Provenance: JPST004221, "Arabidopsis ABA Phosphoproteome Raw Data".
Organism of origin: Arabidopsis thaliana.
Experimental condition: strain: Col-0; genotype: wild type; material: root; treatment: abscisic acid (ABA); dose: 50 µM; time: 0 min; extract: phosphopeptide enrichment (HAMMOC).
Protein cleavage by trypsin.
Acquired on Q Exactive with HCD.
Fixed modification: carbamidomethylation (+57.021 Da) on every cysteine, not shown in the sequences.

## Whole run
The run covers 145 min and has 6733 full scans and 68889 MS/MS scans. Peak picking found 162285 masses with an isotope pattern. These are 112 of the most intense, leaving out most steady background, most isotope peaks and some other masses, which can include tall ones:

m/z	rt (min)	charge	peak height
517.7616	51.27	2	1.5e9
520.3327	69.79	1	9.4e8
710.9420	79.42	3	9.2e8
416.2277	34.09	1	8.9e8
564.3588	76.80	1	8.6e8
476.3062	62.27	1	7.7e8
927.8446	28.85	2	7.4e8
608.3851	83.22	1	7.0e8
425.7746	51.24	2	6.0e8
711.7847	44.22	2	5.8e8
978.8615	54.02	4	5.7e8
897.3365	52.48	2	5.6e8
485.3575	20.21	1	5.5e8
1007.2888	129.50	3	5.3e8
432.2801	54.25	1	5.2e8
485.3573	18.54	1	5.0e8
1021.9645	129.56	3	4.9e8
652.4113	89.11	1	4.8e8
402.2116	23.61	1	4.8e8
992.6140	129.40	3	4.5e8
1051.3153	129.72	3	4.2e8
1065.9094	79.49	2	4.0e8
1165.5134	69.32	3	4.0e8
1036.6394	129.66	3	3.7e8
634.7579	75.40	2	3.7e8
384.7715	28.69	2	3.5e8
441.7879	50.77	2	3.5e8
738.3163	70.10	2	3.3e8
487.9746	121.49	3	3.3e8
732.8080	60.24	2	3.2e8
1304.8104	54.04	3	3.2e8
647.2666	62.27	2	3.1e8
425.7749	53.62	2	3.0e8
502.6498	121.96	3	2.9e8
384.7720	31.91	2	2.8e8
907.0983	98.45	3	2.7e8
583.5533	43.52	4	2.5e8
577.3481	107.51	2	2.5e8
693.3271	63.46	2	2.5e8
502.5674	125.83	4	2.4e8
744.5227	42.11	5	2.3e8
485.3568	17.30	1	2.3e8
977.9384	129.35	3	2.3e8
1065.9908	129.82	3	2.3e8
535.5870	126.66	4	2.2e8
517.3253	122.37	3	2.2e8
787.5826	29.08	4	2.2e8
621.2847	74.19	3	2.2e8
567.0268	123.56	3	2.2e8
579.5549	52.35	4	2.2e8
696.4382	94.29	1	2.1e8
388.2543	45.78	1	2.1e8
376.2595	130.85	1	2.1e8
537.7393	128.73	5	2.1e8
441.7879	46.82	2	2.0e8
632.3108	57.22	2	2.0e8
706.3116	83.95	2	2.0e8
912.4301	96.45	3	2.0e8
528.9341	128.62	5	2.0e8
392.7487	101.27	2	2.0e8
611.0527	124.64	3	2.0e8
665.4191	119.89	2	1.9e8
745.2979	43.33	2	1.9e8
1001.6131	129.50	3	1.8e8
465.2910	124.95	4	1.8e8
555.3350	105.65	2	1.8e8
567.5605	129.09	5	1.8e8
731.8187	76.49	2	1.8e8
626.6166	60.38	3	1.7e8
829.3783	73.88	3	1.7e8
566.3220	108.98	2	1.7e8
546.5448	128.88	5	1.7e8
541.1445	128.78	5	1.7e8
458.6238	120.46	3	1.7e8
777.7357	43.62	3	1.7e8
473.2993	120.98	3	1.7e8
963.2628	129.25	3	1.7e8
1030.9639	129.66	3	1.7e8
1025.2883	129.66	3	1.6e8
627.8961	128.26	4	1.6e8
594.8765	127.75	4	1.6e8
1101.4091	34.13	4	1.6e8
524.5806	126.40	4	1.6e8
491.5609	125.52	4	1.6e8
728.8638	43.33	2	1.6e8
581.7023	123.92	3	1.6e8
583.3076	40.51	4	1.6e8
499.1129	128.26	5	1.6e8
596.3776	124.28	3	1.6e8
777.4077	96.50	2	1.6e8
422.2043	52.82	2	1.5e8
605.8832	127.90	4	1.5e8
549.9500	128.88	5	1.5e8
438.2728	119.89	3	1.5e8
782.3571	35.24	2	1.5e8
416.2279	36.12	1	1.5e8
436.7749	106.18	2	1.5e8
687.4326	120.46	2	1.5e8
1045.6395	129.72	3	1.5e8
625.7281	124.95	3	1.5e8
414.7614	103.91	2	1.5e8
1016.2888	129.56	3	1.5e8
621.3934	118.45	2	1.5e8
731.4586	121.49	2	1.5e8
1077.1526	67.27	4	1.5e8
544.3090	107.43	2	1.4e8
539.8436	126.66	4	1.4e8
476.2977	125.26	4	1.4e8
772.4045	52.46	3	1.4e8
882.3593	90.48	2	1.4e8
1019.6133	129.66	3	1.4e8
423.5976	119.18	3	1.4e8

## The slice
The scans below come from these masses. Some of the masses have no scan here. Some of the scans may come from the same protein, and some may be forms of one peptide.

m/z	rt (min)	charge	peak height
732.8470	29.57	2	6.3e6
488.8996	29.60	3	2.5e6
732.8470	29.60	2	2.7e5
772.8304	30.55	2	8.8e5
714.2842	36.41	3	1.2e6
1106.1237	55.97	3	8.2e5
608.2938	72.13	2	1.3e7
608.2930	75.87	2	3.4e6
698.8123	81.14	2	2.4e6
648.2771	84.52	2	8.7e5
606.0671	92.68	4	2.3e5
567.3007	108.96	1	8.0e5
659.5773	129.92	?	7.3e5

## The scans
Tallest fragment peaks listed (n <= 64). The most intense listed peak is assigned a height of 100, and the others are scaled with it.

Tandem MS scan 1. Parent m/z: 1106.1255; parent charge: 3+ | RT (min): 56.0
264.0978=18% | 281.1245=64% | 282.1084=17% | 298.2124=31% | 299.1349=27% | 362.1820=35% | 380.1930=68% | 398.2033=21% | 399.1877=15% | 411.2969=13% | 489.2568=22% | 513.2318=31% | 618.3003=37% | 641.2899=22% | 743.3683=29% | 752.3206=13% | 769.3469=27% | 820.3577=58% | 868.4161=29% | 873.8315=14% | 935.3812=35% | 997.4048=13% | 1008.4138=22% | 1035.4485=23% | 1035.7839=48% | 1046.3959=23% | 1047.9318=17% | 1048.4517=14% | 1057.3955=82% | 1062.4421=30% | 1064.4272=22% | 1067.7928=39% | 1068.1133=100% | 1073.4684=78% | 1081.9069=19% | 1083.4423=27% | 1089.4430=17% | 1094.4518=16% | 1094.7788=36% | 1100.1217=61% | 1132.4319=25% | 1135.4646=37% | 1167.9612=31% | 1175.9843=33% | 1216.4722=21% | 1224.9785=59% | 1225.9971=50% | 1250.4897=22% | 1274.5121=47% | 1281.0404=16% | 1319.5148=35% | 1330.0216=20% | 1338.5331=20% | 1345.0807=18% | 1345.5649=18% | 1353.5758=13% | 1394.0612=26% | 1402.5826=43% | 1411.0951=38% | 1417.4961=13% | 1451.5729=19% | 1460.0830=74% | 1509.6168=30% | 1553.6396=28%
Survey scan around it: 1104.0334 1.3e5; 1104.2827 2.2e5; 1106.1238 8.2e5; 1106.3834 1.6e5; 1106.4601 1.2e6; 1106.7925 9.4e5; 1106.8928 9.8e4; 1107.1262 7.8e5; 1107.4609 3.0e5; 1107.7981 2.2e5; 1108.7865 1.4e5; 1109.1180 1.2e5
Annotated peaks: {"489.2568": "y3", "618.3003": "y4", "820.3577": "y6", "935.3812": "y7", "1064.4272": "y8", "1135.4646": "y9", "1250.4897": "y10", "1417.4961": "y11", "873.8315": "y14^2+", "1046.3959": "y17^2+", "1081.9069": "y18^2+", "1132.4319": "y19^2+", "1167.9612": "y20^2+", "1224.9785": "y21^2+", "1274.5121": "y22^2+", "1338.5331": "y23^2+", "1402.5826": "y24^2+", "1460.0830": "y25^2+", "1509.6168": "y26^2+", "1068.1133": "y28^3+", "299.1349": "b3", "398.2033": "b4", "513.2318": "b5", "641.2899": "b6", "769.3469": "b7", "868.4161": "b8", "1319.5148": "y11-H3PO4", "997.4048": "y17-H3PO4^2+", "1083.4423": "y19-H3PO4^2+", "1175.9843": "y21-H3PO4^2+", "1216.4722": "y21-NH3^2+", "1330.0216": "y23-NH3^2+", "1353.5758": "y24-H3PO4^2+", "1394.0612": "y24-NH3^2+", "1411.0951": "y25-H3PO4^2+", "1451.5729": "y25-NH3^2+", "281.1245": "b3-H2O", "282.1084": "b3-NH3", "380.1930": "b4-H2O", "752.3206": "b7-NH3", "1073.4684": "p-H3PO4^3+", "1100.1217": "p-H2O^3+", "399.1877": "int. PSVD"}
Match: NPSVDQQVNATASEESNKS[+79.9663]DAEDSDEWQR - 0.95
From: rRNA processing protein-like protein (C24_LOCUS26261, A0A5S9YGQ0)

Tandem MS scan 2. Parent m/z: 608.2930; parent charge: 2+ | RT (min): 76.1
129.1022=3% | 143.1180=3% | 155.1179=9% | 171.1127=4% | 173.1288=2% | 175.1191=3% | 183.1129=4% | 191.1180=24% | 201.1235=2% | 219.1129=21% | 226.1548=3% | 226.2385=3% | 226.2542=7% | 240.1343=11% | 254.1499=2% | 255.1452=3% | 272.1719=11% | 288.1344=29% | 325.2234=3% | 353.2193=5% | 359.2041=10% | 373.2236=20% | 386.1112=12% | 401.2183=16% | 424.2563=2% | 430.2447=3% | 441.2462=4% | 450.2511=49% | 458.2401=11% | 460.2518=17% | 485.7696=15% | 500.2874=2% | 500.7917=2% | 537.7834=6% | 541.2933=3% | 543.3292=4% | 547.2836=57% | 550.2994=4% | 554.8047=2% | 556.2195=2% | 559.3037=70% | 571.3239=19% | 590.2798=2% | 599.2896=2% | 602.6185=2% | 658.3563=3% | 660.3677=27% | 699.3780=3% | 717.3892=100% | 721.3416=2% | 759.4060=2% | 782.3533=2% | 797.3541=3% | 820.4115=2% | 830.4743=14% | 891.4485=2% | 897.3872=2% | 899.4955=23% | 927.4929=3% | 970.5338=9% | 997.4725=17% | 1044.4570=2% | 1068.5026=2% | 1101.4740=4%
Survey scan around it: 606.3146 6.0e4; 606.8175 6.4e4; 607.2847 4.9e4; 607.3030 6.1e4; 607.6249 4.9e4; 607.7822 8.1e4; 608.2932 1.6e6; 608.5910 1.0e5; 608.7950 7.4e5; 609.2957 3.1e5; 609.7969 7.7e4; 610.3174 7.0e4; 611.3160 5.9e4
Annotated peaks: {"175.1191": "y1", "272.1719": "y2", "359.2041": "y3", "460.2518": "y4", "547.2836": "y5", "660.3677": "y6", "717.3892": "y7", "830.4743": "y8", "997.4725": "y9", "1068.5026": "y10", "219.1129": "b2", "386.1112": "b3", "556.2195": "b5", "255.1452": "y2-NH3", "699.3780": "y7-H2O", "899.4955": "y9-H3PO4", "450.2511": "y9-H3PO4^2+", "970.5338": "y10-H3PO4", "485.7696": "y10-H3PO4^2+", "288.1344": "b3-H3PO4", "401.2183": "b4-H3PO4", "458.2401": "b5-H3PO4", "571.3239": "b6-H3PO4", "658.3563": "b7-H3PO4", "759.4060": "b8-H3PO4", "191.1180": "a2", "559.3037": "p-H3PO4^2+", "599.2896": "p-H2O^2+", "143.1180": "int. LG-CO", "171.1127": "int. LG", "173.1288": "int. LS-CO", "183.1129": "int. LS-H2O", "201.1235": "int. LS"}
Match: FAS[+79.9663]LGLSTSPR - 0.99
From: hypothetical protein (At1g27100, A0A5S9W2L6)

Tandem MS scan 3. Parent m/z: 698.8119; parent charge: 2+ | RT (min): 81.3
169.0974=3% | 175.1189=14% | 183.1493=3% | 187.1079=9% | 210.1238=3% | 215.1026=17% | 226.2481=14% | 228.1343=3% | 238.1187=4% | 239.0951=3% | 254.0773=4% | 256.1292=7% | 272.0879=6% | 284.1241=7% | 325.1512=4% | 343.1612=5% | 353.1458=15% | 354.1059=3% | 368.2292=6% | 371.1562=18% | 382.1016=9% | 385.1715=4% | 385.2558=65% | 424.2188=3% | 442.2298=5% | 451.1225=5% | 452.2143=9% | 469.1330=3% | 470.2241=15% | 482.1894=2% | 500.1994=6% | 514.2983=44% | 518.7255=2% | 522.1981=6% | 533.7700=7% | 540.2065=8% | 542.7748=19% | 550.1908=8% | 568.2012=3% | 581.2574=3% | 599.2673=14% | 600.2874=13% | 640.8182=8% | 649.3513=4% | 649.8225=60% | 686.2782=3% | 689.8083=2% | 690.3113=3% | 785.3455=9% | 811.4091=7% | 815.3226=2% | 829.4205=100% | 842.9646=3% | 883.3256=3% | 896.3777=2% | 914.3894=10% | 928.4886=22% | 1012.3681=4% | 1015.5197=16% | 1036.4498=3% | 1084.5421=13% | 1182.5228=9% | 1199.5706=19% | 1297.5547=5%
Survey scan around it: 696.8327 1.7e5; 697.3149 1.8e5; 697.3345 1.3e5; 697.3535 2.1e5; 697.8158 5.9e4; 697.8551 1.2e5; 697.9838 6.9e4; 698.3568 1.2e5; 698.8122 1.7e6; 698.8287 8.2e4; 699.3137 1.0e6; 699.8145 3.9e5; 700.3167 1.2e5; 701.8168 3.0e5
Annotated peaks: {"175.1189": "y1", "385.2558": "y3", "514.2983": "y4", "829.4205": "y6", "928.4886": "y7", "1015.5197": "y8", "1182.5228": "y9", "1297.5547": "y10", "215.1026": "b2", "382.1016": "b3", "469.1330": "b4", "568.2012": "b5", "883.3256": "b7", "1012.3681": "b8", "368.2292": "y3-NH3", "811.4091": "y6-H2O", "1084.5421": "y9-H3PO4", "542.7748": "y9-H3PO4^2+", "1199.5706": "y10-H3PO4", "600.2874": "y10-H3PO4^2+", "284.1241": "b3-H3PO4", "371.1562": "b4-H3PO4", "451.1225": "b4-H2O", "470.2241": "b5-H3PO4", "550.1908": "b5-H2O", "599.2673": "b6-H3PO4", "785.3455": "b7-H3PO4", "914.3894": "b8-H3PO4", "187.1079": "a2", "354.1059": "a3", "540.2065": "a5", "649.8225": "p-H3PO4^2+", "689.8083": "p-H2O^2+", "690.3113": "p-H2O^2+ isotope"}
Match: VDS[+79.9663]SVEWEPLR - 0.99
From: hypothetical protein (At1g27100, A0A5S9W2L6)

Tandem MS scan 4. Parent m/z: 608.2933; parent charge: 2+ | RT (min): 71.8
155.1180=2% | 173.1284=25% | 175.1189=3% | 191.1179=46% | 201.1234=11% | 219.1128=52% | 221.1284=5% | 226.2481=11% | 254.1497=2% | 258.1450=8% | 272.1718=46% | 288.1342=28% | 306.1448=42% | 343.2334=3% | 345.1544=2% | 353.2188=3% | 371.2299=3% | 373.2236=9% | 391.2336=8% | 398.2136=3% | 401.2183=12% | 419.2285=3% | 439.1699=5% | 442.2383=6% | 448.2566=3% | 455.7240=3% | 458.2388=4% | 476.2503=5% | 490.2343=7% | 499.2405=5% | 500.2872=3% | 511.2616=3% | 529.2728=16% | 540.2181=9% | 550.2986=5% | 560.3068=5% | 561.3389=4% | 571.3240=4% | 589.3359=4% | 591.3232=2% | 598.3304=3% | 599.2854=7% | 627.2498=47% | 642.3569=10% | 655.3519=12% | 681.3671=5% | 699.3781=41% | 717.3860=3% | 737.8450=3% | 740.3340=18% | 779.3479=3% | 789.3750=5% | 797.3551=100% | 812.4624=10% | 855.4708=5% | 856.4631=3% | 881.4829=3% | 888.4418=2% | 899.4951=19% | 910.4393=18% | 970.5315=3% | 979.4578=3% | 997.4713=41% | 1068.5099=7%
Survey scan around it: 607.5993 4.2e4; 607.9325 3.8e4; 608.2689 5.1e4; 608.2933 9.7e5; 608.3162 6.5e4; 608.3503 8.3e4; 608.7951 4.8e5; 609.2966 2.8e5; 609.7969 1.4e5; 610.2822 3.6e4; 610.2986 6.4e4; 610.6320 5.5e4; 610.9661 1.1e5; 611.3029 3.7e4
Same precursor as scan 2, but 4 min earlier. A modification may sit on another residue here, which would move the fragments between the two sites. The peaks in common include scan 2's b2, y1, y2, y9 and y10.
Annotated peaks: {"175.1189": "y1", "272.1718": "y2", "439.1699": "y3", "540.2181": "y4", "627.2498": "y5", "740.3340": "y6", "797.3551": "y7", "910.4393": "y8", "455.7240": "y8^2+", "997.4713": "y9", "499.2405": "y9^2+", "1068.5099": "y10", "219.1128": "b2", "306.1448": "b3", "419.2285": "b4", "476.2503": "b5", "589.3359": "b6", "442.2383": "y4-H3PO4", "529.2728": "y5-H3PO4", "642.3569": "y6-H3PO4", "699.3781": "y7-H3PO4", "779.3479": "y7-H2O", "812.4624": "y8-H3PO4", "899.4951": "y9-H3PO4", "979.4578": "y9-H2O", "490.2343": "y9-H2O^2+", "970.5315": "y10-H3PO4", "288.1342": "b3-H2O", "401.2183": "b4-H2O", "458.2388": "b5-H2O", "571.3240": "b6-H2O", "191.1179": "a2", "391.2336": "a4", "448.2566": "a5", "561.3389": "a6", "599.2854": "p-H2O^2+", "173.1284": "int. SL-CO", "201.1234": "int. SL", "258.1450": "int. SLG", "371.2299": "int. SLGL"}
Match: FASLGLSTS[+79.9663]PR - 0.99
From: hypothetical protein (At1g27100, A0A5S9W2L6)

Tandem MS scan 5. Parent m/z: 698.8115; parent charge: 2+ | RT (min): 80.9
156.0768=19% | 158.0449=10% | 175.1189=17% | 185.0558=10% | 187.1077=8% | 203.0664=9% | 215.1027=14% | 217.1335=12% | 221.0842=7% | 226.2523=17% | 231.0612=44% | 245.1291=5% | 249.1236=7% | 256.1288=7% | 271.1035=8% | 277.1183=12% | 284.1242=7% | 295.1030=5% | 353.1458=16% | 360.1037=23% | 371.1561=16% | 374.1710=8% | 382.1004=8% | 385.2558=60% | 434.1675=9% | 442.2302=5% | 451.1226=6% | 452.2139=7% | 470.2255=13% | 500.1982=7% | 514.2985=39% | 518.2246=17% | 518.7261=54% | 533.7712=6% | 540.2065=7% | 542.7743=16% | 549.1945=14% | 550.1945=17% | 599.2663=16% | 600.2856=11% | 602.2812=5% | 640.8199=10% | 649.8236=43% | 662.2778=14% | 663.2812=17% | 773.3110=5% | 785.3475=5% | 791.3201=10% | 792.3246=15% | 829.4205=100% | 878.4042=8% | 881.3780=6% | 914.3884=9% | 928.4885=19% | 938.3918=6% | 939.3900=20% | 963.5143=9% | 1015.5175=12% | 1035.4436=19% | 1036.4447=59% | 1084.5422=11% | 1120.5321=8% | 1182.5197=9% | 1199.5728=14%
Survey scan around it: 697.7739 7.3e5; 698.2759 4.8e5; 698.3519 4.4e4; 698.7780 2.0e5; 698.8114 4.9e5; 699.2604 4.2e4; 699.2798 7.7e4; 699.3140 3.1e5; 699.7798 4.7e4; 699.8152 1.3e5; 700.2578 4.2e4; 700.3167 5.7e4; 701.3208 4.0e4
The same precursor as scan 3 and at about the same time. Shared peaks include that scan's b3, y1, y3, y4, y6, y7, y8 and y9.
Annotated peaks: {"175.1189": "y1", "385.2558": "y3", "514.2985": "y4", "829.4205": "y6", "928.4885": "y7", "1015.5175": "y8", "1182.5197": "y9", "215.1027": "b2", "382.1004": "b3", "1084.5422": "y9-H3PO4", "542.7743": "y9-H3PO4^2+", "1199.5728": "y10-H3PO4", "600.2856": "y10-H3PO4^2+", "284.1242": "b3-H3PO4", "371.1561": "b4-H3PO4", "451.1226": "b4-H2O", "470.2255": "b5-H3PO4", "550.1945": "b5-H2O", "599.2663": "b6-H3PO4", "785.3475": "b7-H3PO4", "914.3884": "b8-H3PO4", "187.1077": "a2", "649.8236": "p-H3PO4^2+"}
Match: VDS[+79.9663]SVEWEPLR - 0.99
From: hypothetical protein (At1g27100, A0A5S9W2L6)

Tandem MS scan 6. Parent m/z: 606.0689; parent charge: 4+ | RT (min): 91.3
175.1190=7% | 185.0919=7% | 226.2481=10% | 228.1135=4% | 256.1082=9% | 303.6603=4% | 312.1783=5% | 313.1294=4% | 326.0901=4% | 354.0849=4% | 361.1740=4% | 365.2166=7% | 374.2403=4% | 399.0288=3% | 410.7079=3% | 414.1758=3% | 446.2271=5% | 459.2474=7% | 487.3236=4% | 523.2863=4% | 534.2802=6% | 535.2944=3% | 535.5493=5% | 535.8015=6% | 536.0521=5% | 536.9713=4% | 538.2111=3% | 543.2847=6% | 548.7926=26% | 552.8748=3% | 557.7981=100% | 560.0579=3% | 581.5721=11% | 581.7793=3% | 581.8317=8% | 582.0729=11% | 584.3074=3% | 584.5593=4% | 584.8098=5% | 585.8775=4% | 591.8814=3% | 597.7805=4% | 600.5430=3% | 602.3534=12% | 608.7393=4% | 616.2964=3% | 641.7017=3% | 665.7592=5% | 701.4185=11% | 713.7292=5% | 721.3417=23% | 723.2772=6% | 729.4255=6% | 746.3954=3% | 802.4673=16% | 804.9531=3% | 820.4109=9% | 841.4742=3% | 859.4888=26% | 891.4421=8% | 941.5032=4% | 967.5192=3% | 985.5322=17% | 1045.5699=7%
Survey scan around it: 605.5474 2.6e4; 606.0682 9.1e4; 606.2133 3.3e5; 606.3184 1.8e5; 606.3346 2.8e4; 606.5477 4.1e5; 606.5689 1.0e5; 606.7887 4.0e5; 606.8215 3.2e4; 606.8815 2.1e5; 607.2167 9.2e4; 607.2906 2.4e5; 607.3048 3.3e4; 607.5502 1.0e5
Annotated peaks: {"175.1190": "y1", "729.4255": "y6", "365.2166": "y6^2+", "941.5032": "y8", "804.9531": "y14^2+", "536.9713": "y14^3+", "746.3954": "y19^3+", "584.3074": "y20^4+", "185.0919": "b2", "581.5721": "p-H3PO4^4+", "584.5593": "y20^4+ isotope", "584.8098": "y20^4+ 2nd isotope"}
Match: SPSFS[+79.9663]VKPELSIKPDPESLKR - 0.45; alternatively SPS[+79.9663]FSVKPELSIKPDPESLKR - 0.25; alternatively S[+79.9663]PSFSVKPELSIKPDPESLKR - 0.10; alternatively SPSFSVKPELS[+79.9663]IKPDPESLKR - 0.05
Too few site-determining ions to place the modification firmly.
From: AT1G73930 protein (At1g73930, B9DFN8)

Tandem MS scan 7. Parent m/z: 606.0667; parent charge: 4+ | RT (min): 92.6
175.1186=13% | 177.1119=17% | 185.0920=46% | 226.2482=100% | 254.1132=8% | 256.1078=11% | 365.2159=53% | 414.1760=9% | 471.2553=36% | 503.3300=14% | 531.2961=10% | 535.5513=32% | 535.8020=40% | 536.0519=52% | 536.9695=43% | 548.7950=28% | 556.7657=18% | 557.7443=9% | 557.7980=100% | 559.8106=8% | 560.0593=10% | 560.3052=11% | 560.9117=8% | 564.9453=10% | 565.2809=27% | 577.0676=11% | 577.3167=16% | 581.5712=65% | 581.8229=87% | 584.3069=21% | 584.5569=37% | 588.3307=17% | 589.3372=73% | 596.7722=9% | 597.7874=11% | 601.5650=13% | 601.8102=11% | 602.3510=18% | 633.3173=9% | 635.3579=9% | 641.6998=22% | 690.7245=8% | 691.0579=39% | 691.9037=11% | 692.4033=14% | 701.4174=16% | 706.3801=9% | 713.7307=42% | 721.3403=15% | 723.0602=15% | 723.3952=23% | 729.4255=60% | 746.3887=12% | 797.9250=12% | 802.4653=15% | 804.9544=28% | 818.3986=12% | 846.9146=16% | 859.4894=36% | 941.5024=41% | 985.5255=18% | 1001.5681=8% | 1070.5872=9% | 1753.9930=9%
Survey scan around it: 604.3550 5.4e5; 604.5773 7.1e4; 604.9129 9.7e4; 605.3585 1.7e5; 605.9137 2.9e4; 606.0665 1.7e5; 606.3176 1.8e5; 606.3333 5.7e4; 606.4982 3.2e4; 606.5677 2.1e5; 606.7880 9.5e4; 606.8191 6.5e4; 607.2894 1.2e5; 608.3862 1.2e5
Annotated peaks: {"175.1186": "y1", "503.3300": "y4", "729.4255": "y6", "365.2159": "y6^2+", "941.5024": "y8", "471.2553": "y8^2+", "635.3579": "y11^2+", "691.9037": "y12^2+", "804.9544": "y14^2+", "536.9695": "y14^3+", "641.6998": "y17^3+", "690.7245": "y18^3+", "746.3887": "y19^3+", "584.3069": "y20^4+", "185.0920": "b2", "846.9146": "b15^2+", "564.9453": "b15^3+", "254.1132": "b3-H3PO4", "797.9250": "b15-H3PO4^2+", "581.5712": "p-H3PO4^4+", "601.5650": "p-H2O^4+", "601.8102": "p-NH3^4+", "581.8229": "p-H3PO4^4+ isotope", "584.5569": "y20^4+ isotope", "692.4033": "y12^2+ isotope"}
Match: SPS[+79.9663]FSVKPELSIKPDPESLKR - 0.50; alternatively SPSFS[+79.9663]VKPELSIKPDPESLKR - 0.40; alternatively S[+79.9663]PSFSVKPELSIKPDPESLKR - 0.05
Too few site-determining ions to place the modification firmly.
From: AT1G73930 protein (At1g73930, B9DFN8)

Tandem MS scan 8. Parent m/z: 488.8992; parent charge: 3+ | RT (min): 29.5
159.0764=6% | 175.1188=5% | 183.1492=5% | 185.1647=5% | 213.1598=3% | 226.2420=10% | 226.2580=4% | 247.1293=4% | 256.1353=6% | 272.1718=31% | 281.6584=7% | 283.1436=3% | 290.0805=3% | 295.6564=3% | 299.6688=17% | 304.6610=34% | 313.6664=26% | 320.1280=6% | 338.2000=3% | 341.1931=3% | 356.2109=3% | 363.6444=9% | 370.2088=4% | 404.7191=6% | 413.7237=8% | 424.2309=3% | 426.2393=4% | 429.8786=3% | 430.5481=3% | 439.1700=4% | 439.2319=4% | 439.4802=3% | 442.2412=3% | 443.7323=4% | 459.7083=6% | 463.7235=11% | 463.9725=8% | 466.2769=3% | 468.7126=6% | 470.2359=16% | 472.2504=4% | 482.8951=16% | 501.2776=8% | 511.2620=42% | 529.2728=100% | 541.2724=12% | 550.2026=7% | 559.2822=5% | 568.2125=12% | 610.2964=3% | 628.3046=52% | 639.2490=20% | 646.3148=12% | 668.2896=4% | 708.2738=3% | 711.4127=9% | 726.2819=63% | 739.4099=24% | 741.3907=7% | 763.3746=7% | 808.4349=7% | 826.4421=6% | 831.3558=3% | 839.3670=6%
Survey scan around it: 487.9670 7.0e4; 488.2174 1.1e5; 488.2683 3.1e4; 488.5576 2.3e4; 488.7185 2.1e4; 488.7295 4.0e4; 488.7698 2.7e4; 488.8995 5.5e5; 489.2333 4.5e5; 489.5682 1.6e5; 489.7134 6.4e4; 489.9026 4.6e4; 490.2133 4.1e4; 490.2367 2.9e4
Annotated peaks: {"175.1188": "y1", "272.1718": "y2", "439.1700": "y3", "568.2125": "y4", "639.2490": "y5", "320.1280": "y5^2+", "726.2819": "y6", "363.6444": "y6^2+", "839.3670": "y7", "468.7126": "y8^2+", "442.2412": "b4", "529.2728": "b5", "313.6664": "b6^2+", "739.4099": "b7", "370.2088": "b7^2+", "826.4421": "b8", "413.7237": "b8^2+", "341.1931": "y3-H3PO4", "470.2359": "y4-H3PO4", "550.2026": "y4-H2O", "541.2724": "y5-H3PO4", "628.3046": "y6-H3PO4", "708.2738": "y6-H2O", "741.3907": "y7-H3PO4", "459.7083": "y8-H2O^2+", "424.2309": "b4-H2O", "511.2620": "b5-H2O", "256.1353": "b5-H2O^2+", "304.6610": "b6-H2O^2+", "808.4349": "b8-H2O", "404.7191": "b8-H2O^2+", "501.2776": "a5", "711.4127": "a7", "482.8951": "p-H2O^3+", "159.0764": "int. SA"}
Match: RPTSSPLSAES[+79.9663]PR - 0.99
From: hypothetical protein (At1g27100, A0A5S9W2L6)

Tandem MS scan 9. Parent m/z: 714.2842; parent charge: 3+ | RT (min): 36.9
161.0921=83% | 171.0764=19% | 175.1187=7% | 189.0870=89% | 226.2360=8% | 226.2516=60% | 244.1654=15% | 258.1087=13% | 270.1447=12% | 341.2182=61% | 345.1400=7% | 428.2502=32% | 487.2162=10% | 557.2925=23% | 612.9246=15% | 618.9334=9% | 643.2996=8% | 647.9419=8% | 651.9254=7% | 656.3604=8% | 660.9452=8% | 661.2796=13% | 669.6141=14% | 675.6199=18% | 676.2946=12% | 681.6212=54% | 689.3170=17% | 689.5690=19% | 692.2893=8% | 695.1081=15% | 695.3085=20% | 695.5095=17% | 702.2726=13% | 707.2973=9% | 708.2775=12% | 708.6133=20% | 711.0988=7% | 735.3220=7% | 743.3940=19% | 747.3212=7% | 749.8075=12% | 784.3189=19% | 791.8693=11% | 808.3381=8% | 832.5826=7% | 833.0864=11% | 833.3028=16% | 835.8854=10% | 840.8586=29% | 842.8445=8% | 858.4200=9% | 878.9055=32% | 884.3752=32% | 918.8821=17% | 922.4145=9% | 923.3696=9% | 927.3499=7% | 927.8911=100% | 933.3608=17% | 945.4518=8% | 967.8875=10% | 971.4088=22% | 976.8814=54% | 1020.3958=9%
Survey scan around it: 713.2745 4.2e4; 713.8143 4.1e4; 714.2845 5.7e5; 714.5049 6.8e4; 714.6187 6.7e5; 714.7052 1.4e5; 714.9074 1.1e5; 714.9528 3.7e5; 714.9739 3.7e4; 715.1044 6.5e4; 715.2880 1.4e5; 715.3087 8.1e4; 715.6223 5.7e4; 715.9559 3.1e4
Annotated peaks: {"244.1654": "y2", "341.2182": "y3", "428.2502": "y4", "557.2925": "y5", "656.3604": "y6", "743.3940": "y7", "858.4200": "y8", "945.4518": "y9", "692.2893": "y12^2+", "749.8075": "y13^2+", "833.3028": "y14^2+", "933.3608": "y16^2+", "976.8814": "y17^2+", "1020.3958": "y18^2+", "189.0870": "b2", "270.1447": "y5-H2O^2+", "643.2996": "y12-H3PO4^2+", "784.3189": "y14-H3PO4^2+", "840.8586": "y15-H3PO4^2+", "884.3752": "y16-H3PO4^2+", "927.8911": "y17-H3PO4^2+", "971.4088": "y18-H3PO4^2+", "171.0764": "b2-H2O", "258.1087": "b3-H2O", "345.1400": "b4-H2O", "161.0921": "a2", "681.6212": "p-H3PO4^3+", "708.2775": "p-H2O^3+", "708.6133": "p-NH3^3+"}
Match: TSSSLS[+79.9663]DRS[+79.9663]DSDSVESPPK - 0.90; alternatively TSSSLS[+79.9663]DRSDS[+79.9663]DSVESPPK - 0.05
Too few site-determining ions to place the modification firmly.
From: hypothetical protein (At1g27100, A0A5S9W2L6)

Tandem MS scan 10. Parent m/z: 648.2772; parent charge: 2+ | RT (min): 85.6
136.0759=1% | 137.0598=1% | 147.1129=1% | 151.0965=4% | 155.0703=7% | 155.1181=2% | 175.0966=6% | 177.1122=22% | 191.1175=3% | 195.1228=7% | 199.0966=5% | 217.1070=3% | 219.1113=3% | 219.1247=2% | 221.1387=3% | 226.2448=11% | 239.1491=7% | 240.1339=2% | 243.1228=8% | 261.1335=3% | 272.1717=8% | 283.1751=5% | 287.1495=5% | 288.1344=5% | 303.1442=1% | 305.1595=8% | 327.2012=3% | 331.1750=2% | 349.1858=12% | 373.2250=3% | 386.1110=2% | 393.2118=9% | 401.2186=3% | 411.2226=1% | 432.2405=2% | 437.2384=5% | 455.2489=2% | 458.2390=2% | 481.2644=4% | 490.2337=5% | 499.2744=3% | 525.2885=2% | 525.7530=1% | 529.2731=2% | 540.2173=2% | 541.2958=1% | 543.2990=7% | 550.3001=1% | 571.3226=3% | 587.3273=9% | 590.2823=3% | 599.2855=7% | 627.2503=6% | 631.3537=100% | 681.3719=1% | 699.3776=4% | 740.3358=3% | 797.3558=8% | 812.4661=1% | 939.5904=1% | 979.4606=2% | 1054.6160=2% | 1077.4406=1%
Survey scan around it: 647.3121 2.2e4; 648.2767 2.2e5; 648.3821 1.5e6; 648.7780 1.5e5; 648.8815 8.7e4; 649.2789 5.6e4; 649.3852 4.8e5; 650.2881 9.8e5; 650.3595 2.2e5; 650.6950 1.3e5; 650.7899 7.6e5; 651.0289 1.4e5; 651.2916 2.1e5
Compared with scan 4, this peptide measures about 79.97 Da heavier. Shared peaks include scan 4's b2, y2, y4, y5, y6 and y7. Shifted by that mass: scan 4's b3 to 386.1110, y9 to 1077.4406.
Annotated peaks: {"272.1717": "y2", "540.2173": "y4", "627.2503": "y5", "740.3358": "y6", "797.3558": "y7", "1077.4406": "y9", "219.1113": "b2", "386.1110": "b3", "529.2731": "y5-H3PO4", "699.3776": "y7-H3PO4", "812.4661": "y8-H3PO4", "979.4606": "y9-H3PO4", "490.2337": "y9-H3PO4^2+", "525.7530": "y10-H3PO4^2+", "288.1344": "b3-H3PO4", "401.2186": "b4-H3PO4", "458.2390": "b5-H3PO4", "571.3226": "b6-H3PO4", "191.1175": "a2", "599.2855": "p-H3PO4^2+"}
Match: FAS[+79.9663]LGLSTS[+79.9663]PR - 0.90; alternatively FAS[+79.9663]LGLST[+79.9663]SPR - 0.05
Too few site-determining ions to place the modification firmly.
From: hypothetical protein (At1g27100, A0A5S9W2L6)

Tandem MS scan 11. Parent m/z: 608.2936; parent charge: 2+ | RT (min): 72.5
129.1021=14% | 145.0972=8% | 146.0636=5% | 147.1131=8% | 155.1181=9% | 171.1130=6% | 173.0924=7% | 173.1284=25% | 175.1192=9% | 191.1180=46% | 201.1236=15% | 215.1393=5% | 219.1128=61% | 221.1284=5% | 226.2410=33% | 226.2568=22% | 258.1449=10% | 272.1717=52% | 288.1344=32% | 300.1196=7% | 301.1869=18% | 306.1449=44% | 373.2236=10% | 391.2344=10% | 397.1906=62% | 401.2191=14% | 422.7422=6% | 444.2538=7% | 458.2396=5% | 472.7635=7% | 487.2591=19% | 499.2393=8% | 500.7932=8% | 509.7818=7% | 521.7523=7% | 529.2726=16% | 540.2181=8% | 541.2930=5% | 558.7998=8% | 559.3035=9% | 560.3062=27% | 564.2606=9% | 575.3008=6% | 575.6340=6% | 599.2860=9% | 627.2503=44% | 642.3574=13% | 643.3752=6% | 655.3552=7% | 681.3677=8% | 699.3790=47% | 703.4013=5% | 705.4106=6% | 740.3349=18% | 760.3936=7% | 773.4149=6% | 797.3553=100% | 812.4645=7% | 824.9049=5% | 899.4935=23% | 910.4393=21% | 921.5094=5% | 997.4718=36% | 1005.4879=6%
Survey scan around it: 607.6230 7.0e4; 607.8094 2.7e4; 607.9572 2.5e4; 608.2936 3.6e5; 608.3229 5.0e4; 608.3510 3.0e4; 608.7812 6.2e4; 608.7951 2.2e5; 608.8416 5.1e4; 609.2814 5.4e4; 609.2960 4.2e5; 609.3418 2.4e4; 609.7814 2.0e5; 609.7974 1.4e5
The same precursor as scan 4. The peaks in common include that scan's y2, y4, y5, y6, y7, y8, y9 and y9^2+.
Annotated peaks: {"175.1192": "y1", "272.1717": "y2", "540.2181": "y4", "627.2503": "y5", "740.3349": "y6", "797.3553": "y7", "910.4393": "y8", "997.4718": "y9", "499.2393": "y9^2+", "219.1128": "b2", "306.1449": "b3", "529.2726": "y5-H3PO4", "642.3574": "y6-H3PO4", "699.3790": "y7-H3PO4", "812.4645": "y8-H3PO4", "899.4935": "y9-H3PO4", "288.1344": "b3-H2O", "401.2191": "b4-H2O", "458.2396": "b5-H2O", "191.1180": "a2", "559.3035": "p-H3PO4^2+", "599.2860": "p-H2O^2+", "171.1130": "int. LG", "173.1284": "int. SL-CO", "201.1236": "int. SL", "258.1449": "int. SLG"}
Match: FASLGLSTS[+79.9663]PR - 0.95
From: hypothetical protein (At1g27100, A0A5S9W2L6)

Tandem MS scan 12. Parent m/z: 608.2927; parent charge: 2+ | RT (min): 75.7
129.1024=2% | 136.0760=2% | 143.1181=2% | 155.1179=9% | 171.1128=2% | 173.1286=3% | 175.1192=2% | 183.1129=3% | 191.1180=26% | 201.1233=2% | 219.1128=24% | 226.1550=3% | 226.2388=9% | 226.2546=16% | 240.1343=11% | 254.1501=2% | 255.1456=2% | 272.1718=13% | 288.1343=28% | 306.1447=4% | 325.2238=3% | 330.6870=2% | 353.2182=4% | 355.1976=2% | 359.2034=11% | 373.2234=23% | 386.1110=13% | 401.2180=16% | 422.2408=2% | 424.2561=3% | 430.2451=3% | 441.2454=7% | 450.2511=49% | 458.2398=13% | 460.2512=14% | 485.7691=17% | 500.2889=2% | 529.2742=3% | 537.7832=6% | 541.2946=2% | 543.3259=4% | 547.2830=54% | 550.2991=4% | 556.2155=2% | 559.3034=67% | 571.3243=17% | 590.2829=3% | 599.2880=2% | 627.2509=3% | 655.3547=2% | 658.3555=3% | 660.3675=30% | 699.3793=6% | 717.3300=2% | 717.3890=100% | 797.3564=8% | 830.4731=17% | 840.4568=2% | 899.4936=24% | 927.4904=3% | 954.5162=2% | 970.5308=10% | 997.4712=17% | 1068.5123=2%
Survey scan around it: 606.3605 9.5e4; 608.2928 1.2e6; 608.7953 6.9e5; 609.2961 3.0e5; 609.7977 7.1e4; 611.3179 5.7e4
Same precursor as scan 2 and at about the same time. Recurring here: scan 2's y3, y4, y5, y6, y7, y8, y9 and y10.
Annotated peaks: {"175.1192": "y1", "272.1718": "y2", "359.2034": "y3", "460.2512": "y4", "547.2830": "y5", "660.3675": "y6", "330.6870": "y6^2+", "717.3890": "y7", "830.4731": "y8", "997.4712": "y9", "1068.5123": "y10", "219.1128": "b2", "386.1110": "b3", "556.2155": "b5", "255.1456": "y2-NH3", "529.2742": "y5-H2O", "699.3793": "y7-H2O", "899.4936": "y9-H3PO4", "450.2511": "y9-H3PO4^2+", "970.5308": "y10-H3PO4", "485.7691": "y10-H3PO4^2+", "288.1343": "b3-H3PO4", "401.2180": "b4-H3PO4", "458.2398": "b5-H3PO4", "571.3243": "b6-H3PO4", "658.3555": "b7-H3PO4", "191.1180": "a2", "559.3034": "p-H3PO4^2+", "599.2880": "p-H2O^2+", "143.1181": "int. LG-CO", "171.1128": "int. LG", "173.1286": "int. LS-CO", "183.1129": "int. LS-H2O", "201.1233": "int. LS"}
Match: FAS[+79.9663]LGLSTSPR - 0.99
From: hypothetical protein (At1g27100, A0A5S9W2L6)

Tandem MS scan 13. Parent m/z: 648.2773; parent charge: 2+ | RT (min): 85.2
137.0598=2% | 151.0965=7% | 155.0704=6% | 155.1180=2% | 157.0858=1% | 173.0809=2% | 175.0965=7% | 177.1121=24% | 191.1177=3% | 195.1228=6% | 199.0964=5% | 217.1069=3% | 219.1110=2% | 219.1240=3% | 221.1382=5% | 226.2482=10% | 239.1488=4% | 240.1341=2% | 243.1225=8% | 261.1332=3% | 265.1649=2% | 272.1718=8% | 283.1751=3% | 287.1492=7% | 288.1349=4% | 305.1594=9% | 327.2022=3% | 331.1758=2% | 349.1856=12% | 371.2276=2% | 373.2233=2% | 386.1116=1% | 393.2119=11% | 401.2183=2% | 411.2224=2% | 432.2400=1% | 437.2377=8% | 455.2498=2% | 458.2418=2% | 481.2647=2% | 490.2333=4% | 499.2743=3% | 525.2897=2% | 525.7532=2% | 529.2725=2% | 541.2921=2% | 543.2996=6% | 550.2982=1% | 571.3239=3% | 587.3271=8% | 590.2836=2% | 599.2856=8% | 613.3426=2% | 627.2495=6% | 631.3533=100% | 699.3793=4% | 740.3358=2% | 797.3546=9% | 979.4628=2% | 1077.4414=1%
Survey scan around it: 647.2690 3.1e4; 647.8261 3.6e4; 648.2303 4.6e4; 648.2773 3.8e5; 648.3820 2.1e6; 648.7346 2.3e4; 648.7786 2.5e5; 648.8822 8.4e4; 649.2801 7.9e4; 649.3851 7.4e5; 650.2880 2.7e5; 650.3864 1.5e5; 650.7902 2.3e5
Same precursor as scan 10 and at about the same time. Shared peaks include that scan's b2, b3, y2, y5, y6, y7 and y9.
Annotated peaks: {"272.1718": "y2", "627.2495": "y5", "740.3358": "y6", "797.3546": "y7", "1077.4414": "y9", "219.1110": "b2", "386.1116": "b3", "529.2725": "y5-H3PO4", "699.3793": "y7-H3PO4", "979.4628": "y9-H3PO4", "490.2333": "y9-H3PO4^2+", "525.7532": "y10-H3PO4^2+", "288.1349": "b3-H3PO4", "401.2183": "b4-H3PO4", "458.2418": "b5-H3PO4", "571.3239": "b6-H3PO4", "191.1177": "a2", "599.2856": "p-H3PO4^2+"}
Match: FAS[+79.9663]LGLSTS[+79.9663]PR - 0.75; alternatively FAS[+79.9663]LGLS[+79.9663]TSPR - 0.15; alternatively FAS[+79.9663]LGLST[+79.9663]SPR - 0.05
Too few site-determining ions to place the modification firmly.
From: hypothetical protein (At1g27100, A0A5S9W2L6)

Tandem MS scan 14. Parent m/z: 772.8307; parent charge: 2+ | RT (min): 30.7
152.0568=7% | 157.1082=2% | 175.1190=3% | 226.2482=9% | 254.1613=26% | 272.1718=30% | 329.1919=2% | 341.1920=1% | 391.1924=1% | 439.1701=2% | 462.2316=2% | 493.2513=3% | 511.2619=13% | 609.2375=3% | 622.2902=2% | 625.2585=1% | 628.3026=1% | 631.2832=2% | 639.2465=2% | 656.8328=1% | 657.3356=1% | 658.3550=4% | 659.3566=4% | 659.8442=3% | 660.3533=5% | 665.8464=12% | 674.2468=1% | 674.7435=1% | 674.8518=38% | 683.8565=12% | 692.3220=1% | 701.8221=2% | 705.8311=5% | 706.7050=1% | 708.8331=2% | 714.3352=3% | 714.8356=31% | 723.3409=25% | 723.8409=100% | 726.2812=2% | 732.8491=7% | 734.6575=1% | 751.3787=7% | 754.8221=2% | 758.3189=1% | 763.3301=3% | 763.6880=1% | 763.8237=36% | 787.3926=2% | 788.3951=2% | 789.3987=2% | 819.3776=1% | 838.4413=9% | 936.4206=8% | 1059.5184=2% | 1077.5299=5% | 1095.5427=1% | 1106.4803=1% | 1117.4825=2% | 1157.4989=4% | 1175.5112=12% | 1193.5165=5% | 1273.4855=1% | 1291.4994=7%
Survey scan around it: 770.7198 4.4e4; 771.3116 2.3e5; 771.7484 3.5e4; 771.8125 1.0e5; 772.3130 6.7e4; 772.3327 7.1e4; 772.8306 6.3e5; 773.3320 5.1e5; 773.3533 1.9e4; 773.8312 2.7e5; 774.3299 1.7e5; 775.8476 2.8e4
Compared with scan 8, this peptide measures about 79.97 Da heavier. Recurring here: that scan's y1, y2, y3, y5 and y6. Shifted by that mass: scan 8's b5 to 609.2375, b7 to 819.3776.
Annotated peaks: {"175.1190": "y1", "272.1718": "y2", "439.1701": "y3", "639.2465": "y5", "726.2812": "y6", "936.4206": "y8", "1291.4994": "y11", "254.1613": "b2", "609.2375": "b5", "819.3776": "b7", "1106.4803": "b10", "1273.4855": "b11", "157.1082": "y1-H2O", "341.1920": "y3-H3PO4", "628.3026": "y6-H3PO4", "838.4413": "y8-H3PO4", "1193.5165": "y11-H3PO4", "511.2619": "b5-H3PO4", "1175.5112": "b11-H3PO4", "723.8409": "p-H3PO4^2+", "763.8237": "p-H2O^2+"}
Match: RPTSS[+79.9663]PLSAES[+79.9663]PR - 0.80; alternatively RPT[+79.9663]SSPLSAES[+79.9663]PR - 0.10; alternatively RPTS[+79.9663]SPLSAES[+79.9663]PR - 0.05
Too few site-determining ions to place the modification firmly.
From: hypothetical protein (At1g27100, A0A5S9W2L6)

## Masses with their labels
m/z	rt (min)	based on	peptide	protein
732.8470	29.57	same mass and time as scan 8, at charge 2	RPTSSPLSAES[+79.9663]PR	hypothetical protein (A0A5S9W2L6)
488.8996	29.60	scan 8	RPTSSPLSAES[+79.9663]PR	hypothetical protein (A0A5S9W2L6)
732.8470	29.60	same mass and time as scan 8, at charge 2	RPTSSPLSAES[+79.9663]PR	hypothetical protein (A0A5S9W2L6)
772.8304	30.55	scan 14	RPTSS[+79.9663]PLSAES[+79.9663]PR (site uncertain)	hypothetical protein (A0A5S9W2L6)
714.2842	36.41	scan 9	TSSSLS[+79.9663]DRS[+79.9663]DSDSVESPPK (site uncertain)	hypothetical protein (A0A5S9W2L6)
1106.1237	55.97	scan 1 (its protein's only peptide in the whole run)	NPSVDQQVNATASEESNKS[+79.9663]DAEDSDEWQR	rRNA processing protein-like protein (A0A5S9YGQ0) (rests on one peptide)
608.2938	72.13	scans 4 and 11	FASLGLSTS[+79.9663]PR	hypothetical protein (A0A5S9W2L6)
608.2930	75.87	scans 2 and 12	FAS[+79.9663]LGLSTSPR	hypothetical protein (A0A5S9W2L6)
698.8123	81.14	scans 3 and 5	VDS[+79.9663]SVEWEPLR	hypothetical protein (A0A5S9W2L6)
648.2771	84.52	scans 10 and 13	FAS[+79.9663]LGLSTS[+79.9663]PR (site uncertain)	hypothetical protein (A0A5S9W2L6)
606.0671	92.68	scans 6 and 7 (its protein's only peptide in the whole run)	SPS[+79.9663]FSVKPELSIKPDPESLKR (site uncertain)	AT1G73930 protein (B9DFN8) (rests on one peptide)
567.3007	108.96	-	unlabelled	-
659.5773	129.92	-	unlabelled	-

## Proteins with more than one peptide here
- Scans 2, 3, 4, 5, 8, 9, 10, 11, 12, 13 and 14: 4 peptides of hypothetical protein (At1g27100, A0A5S9W2L6). These scans cover residues 193-203, 314-324 and 401-432 of its 519 residues.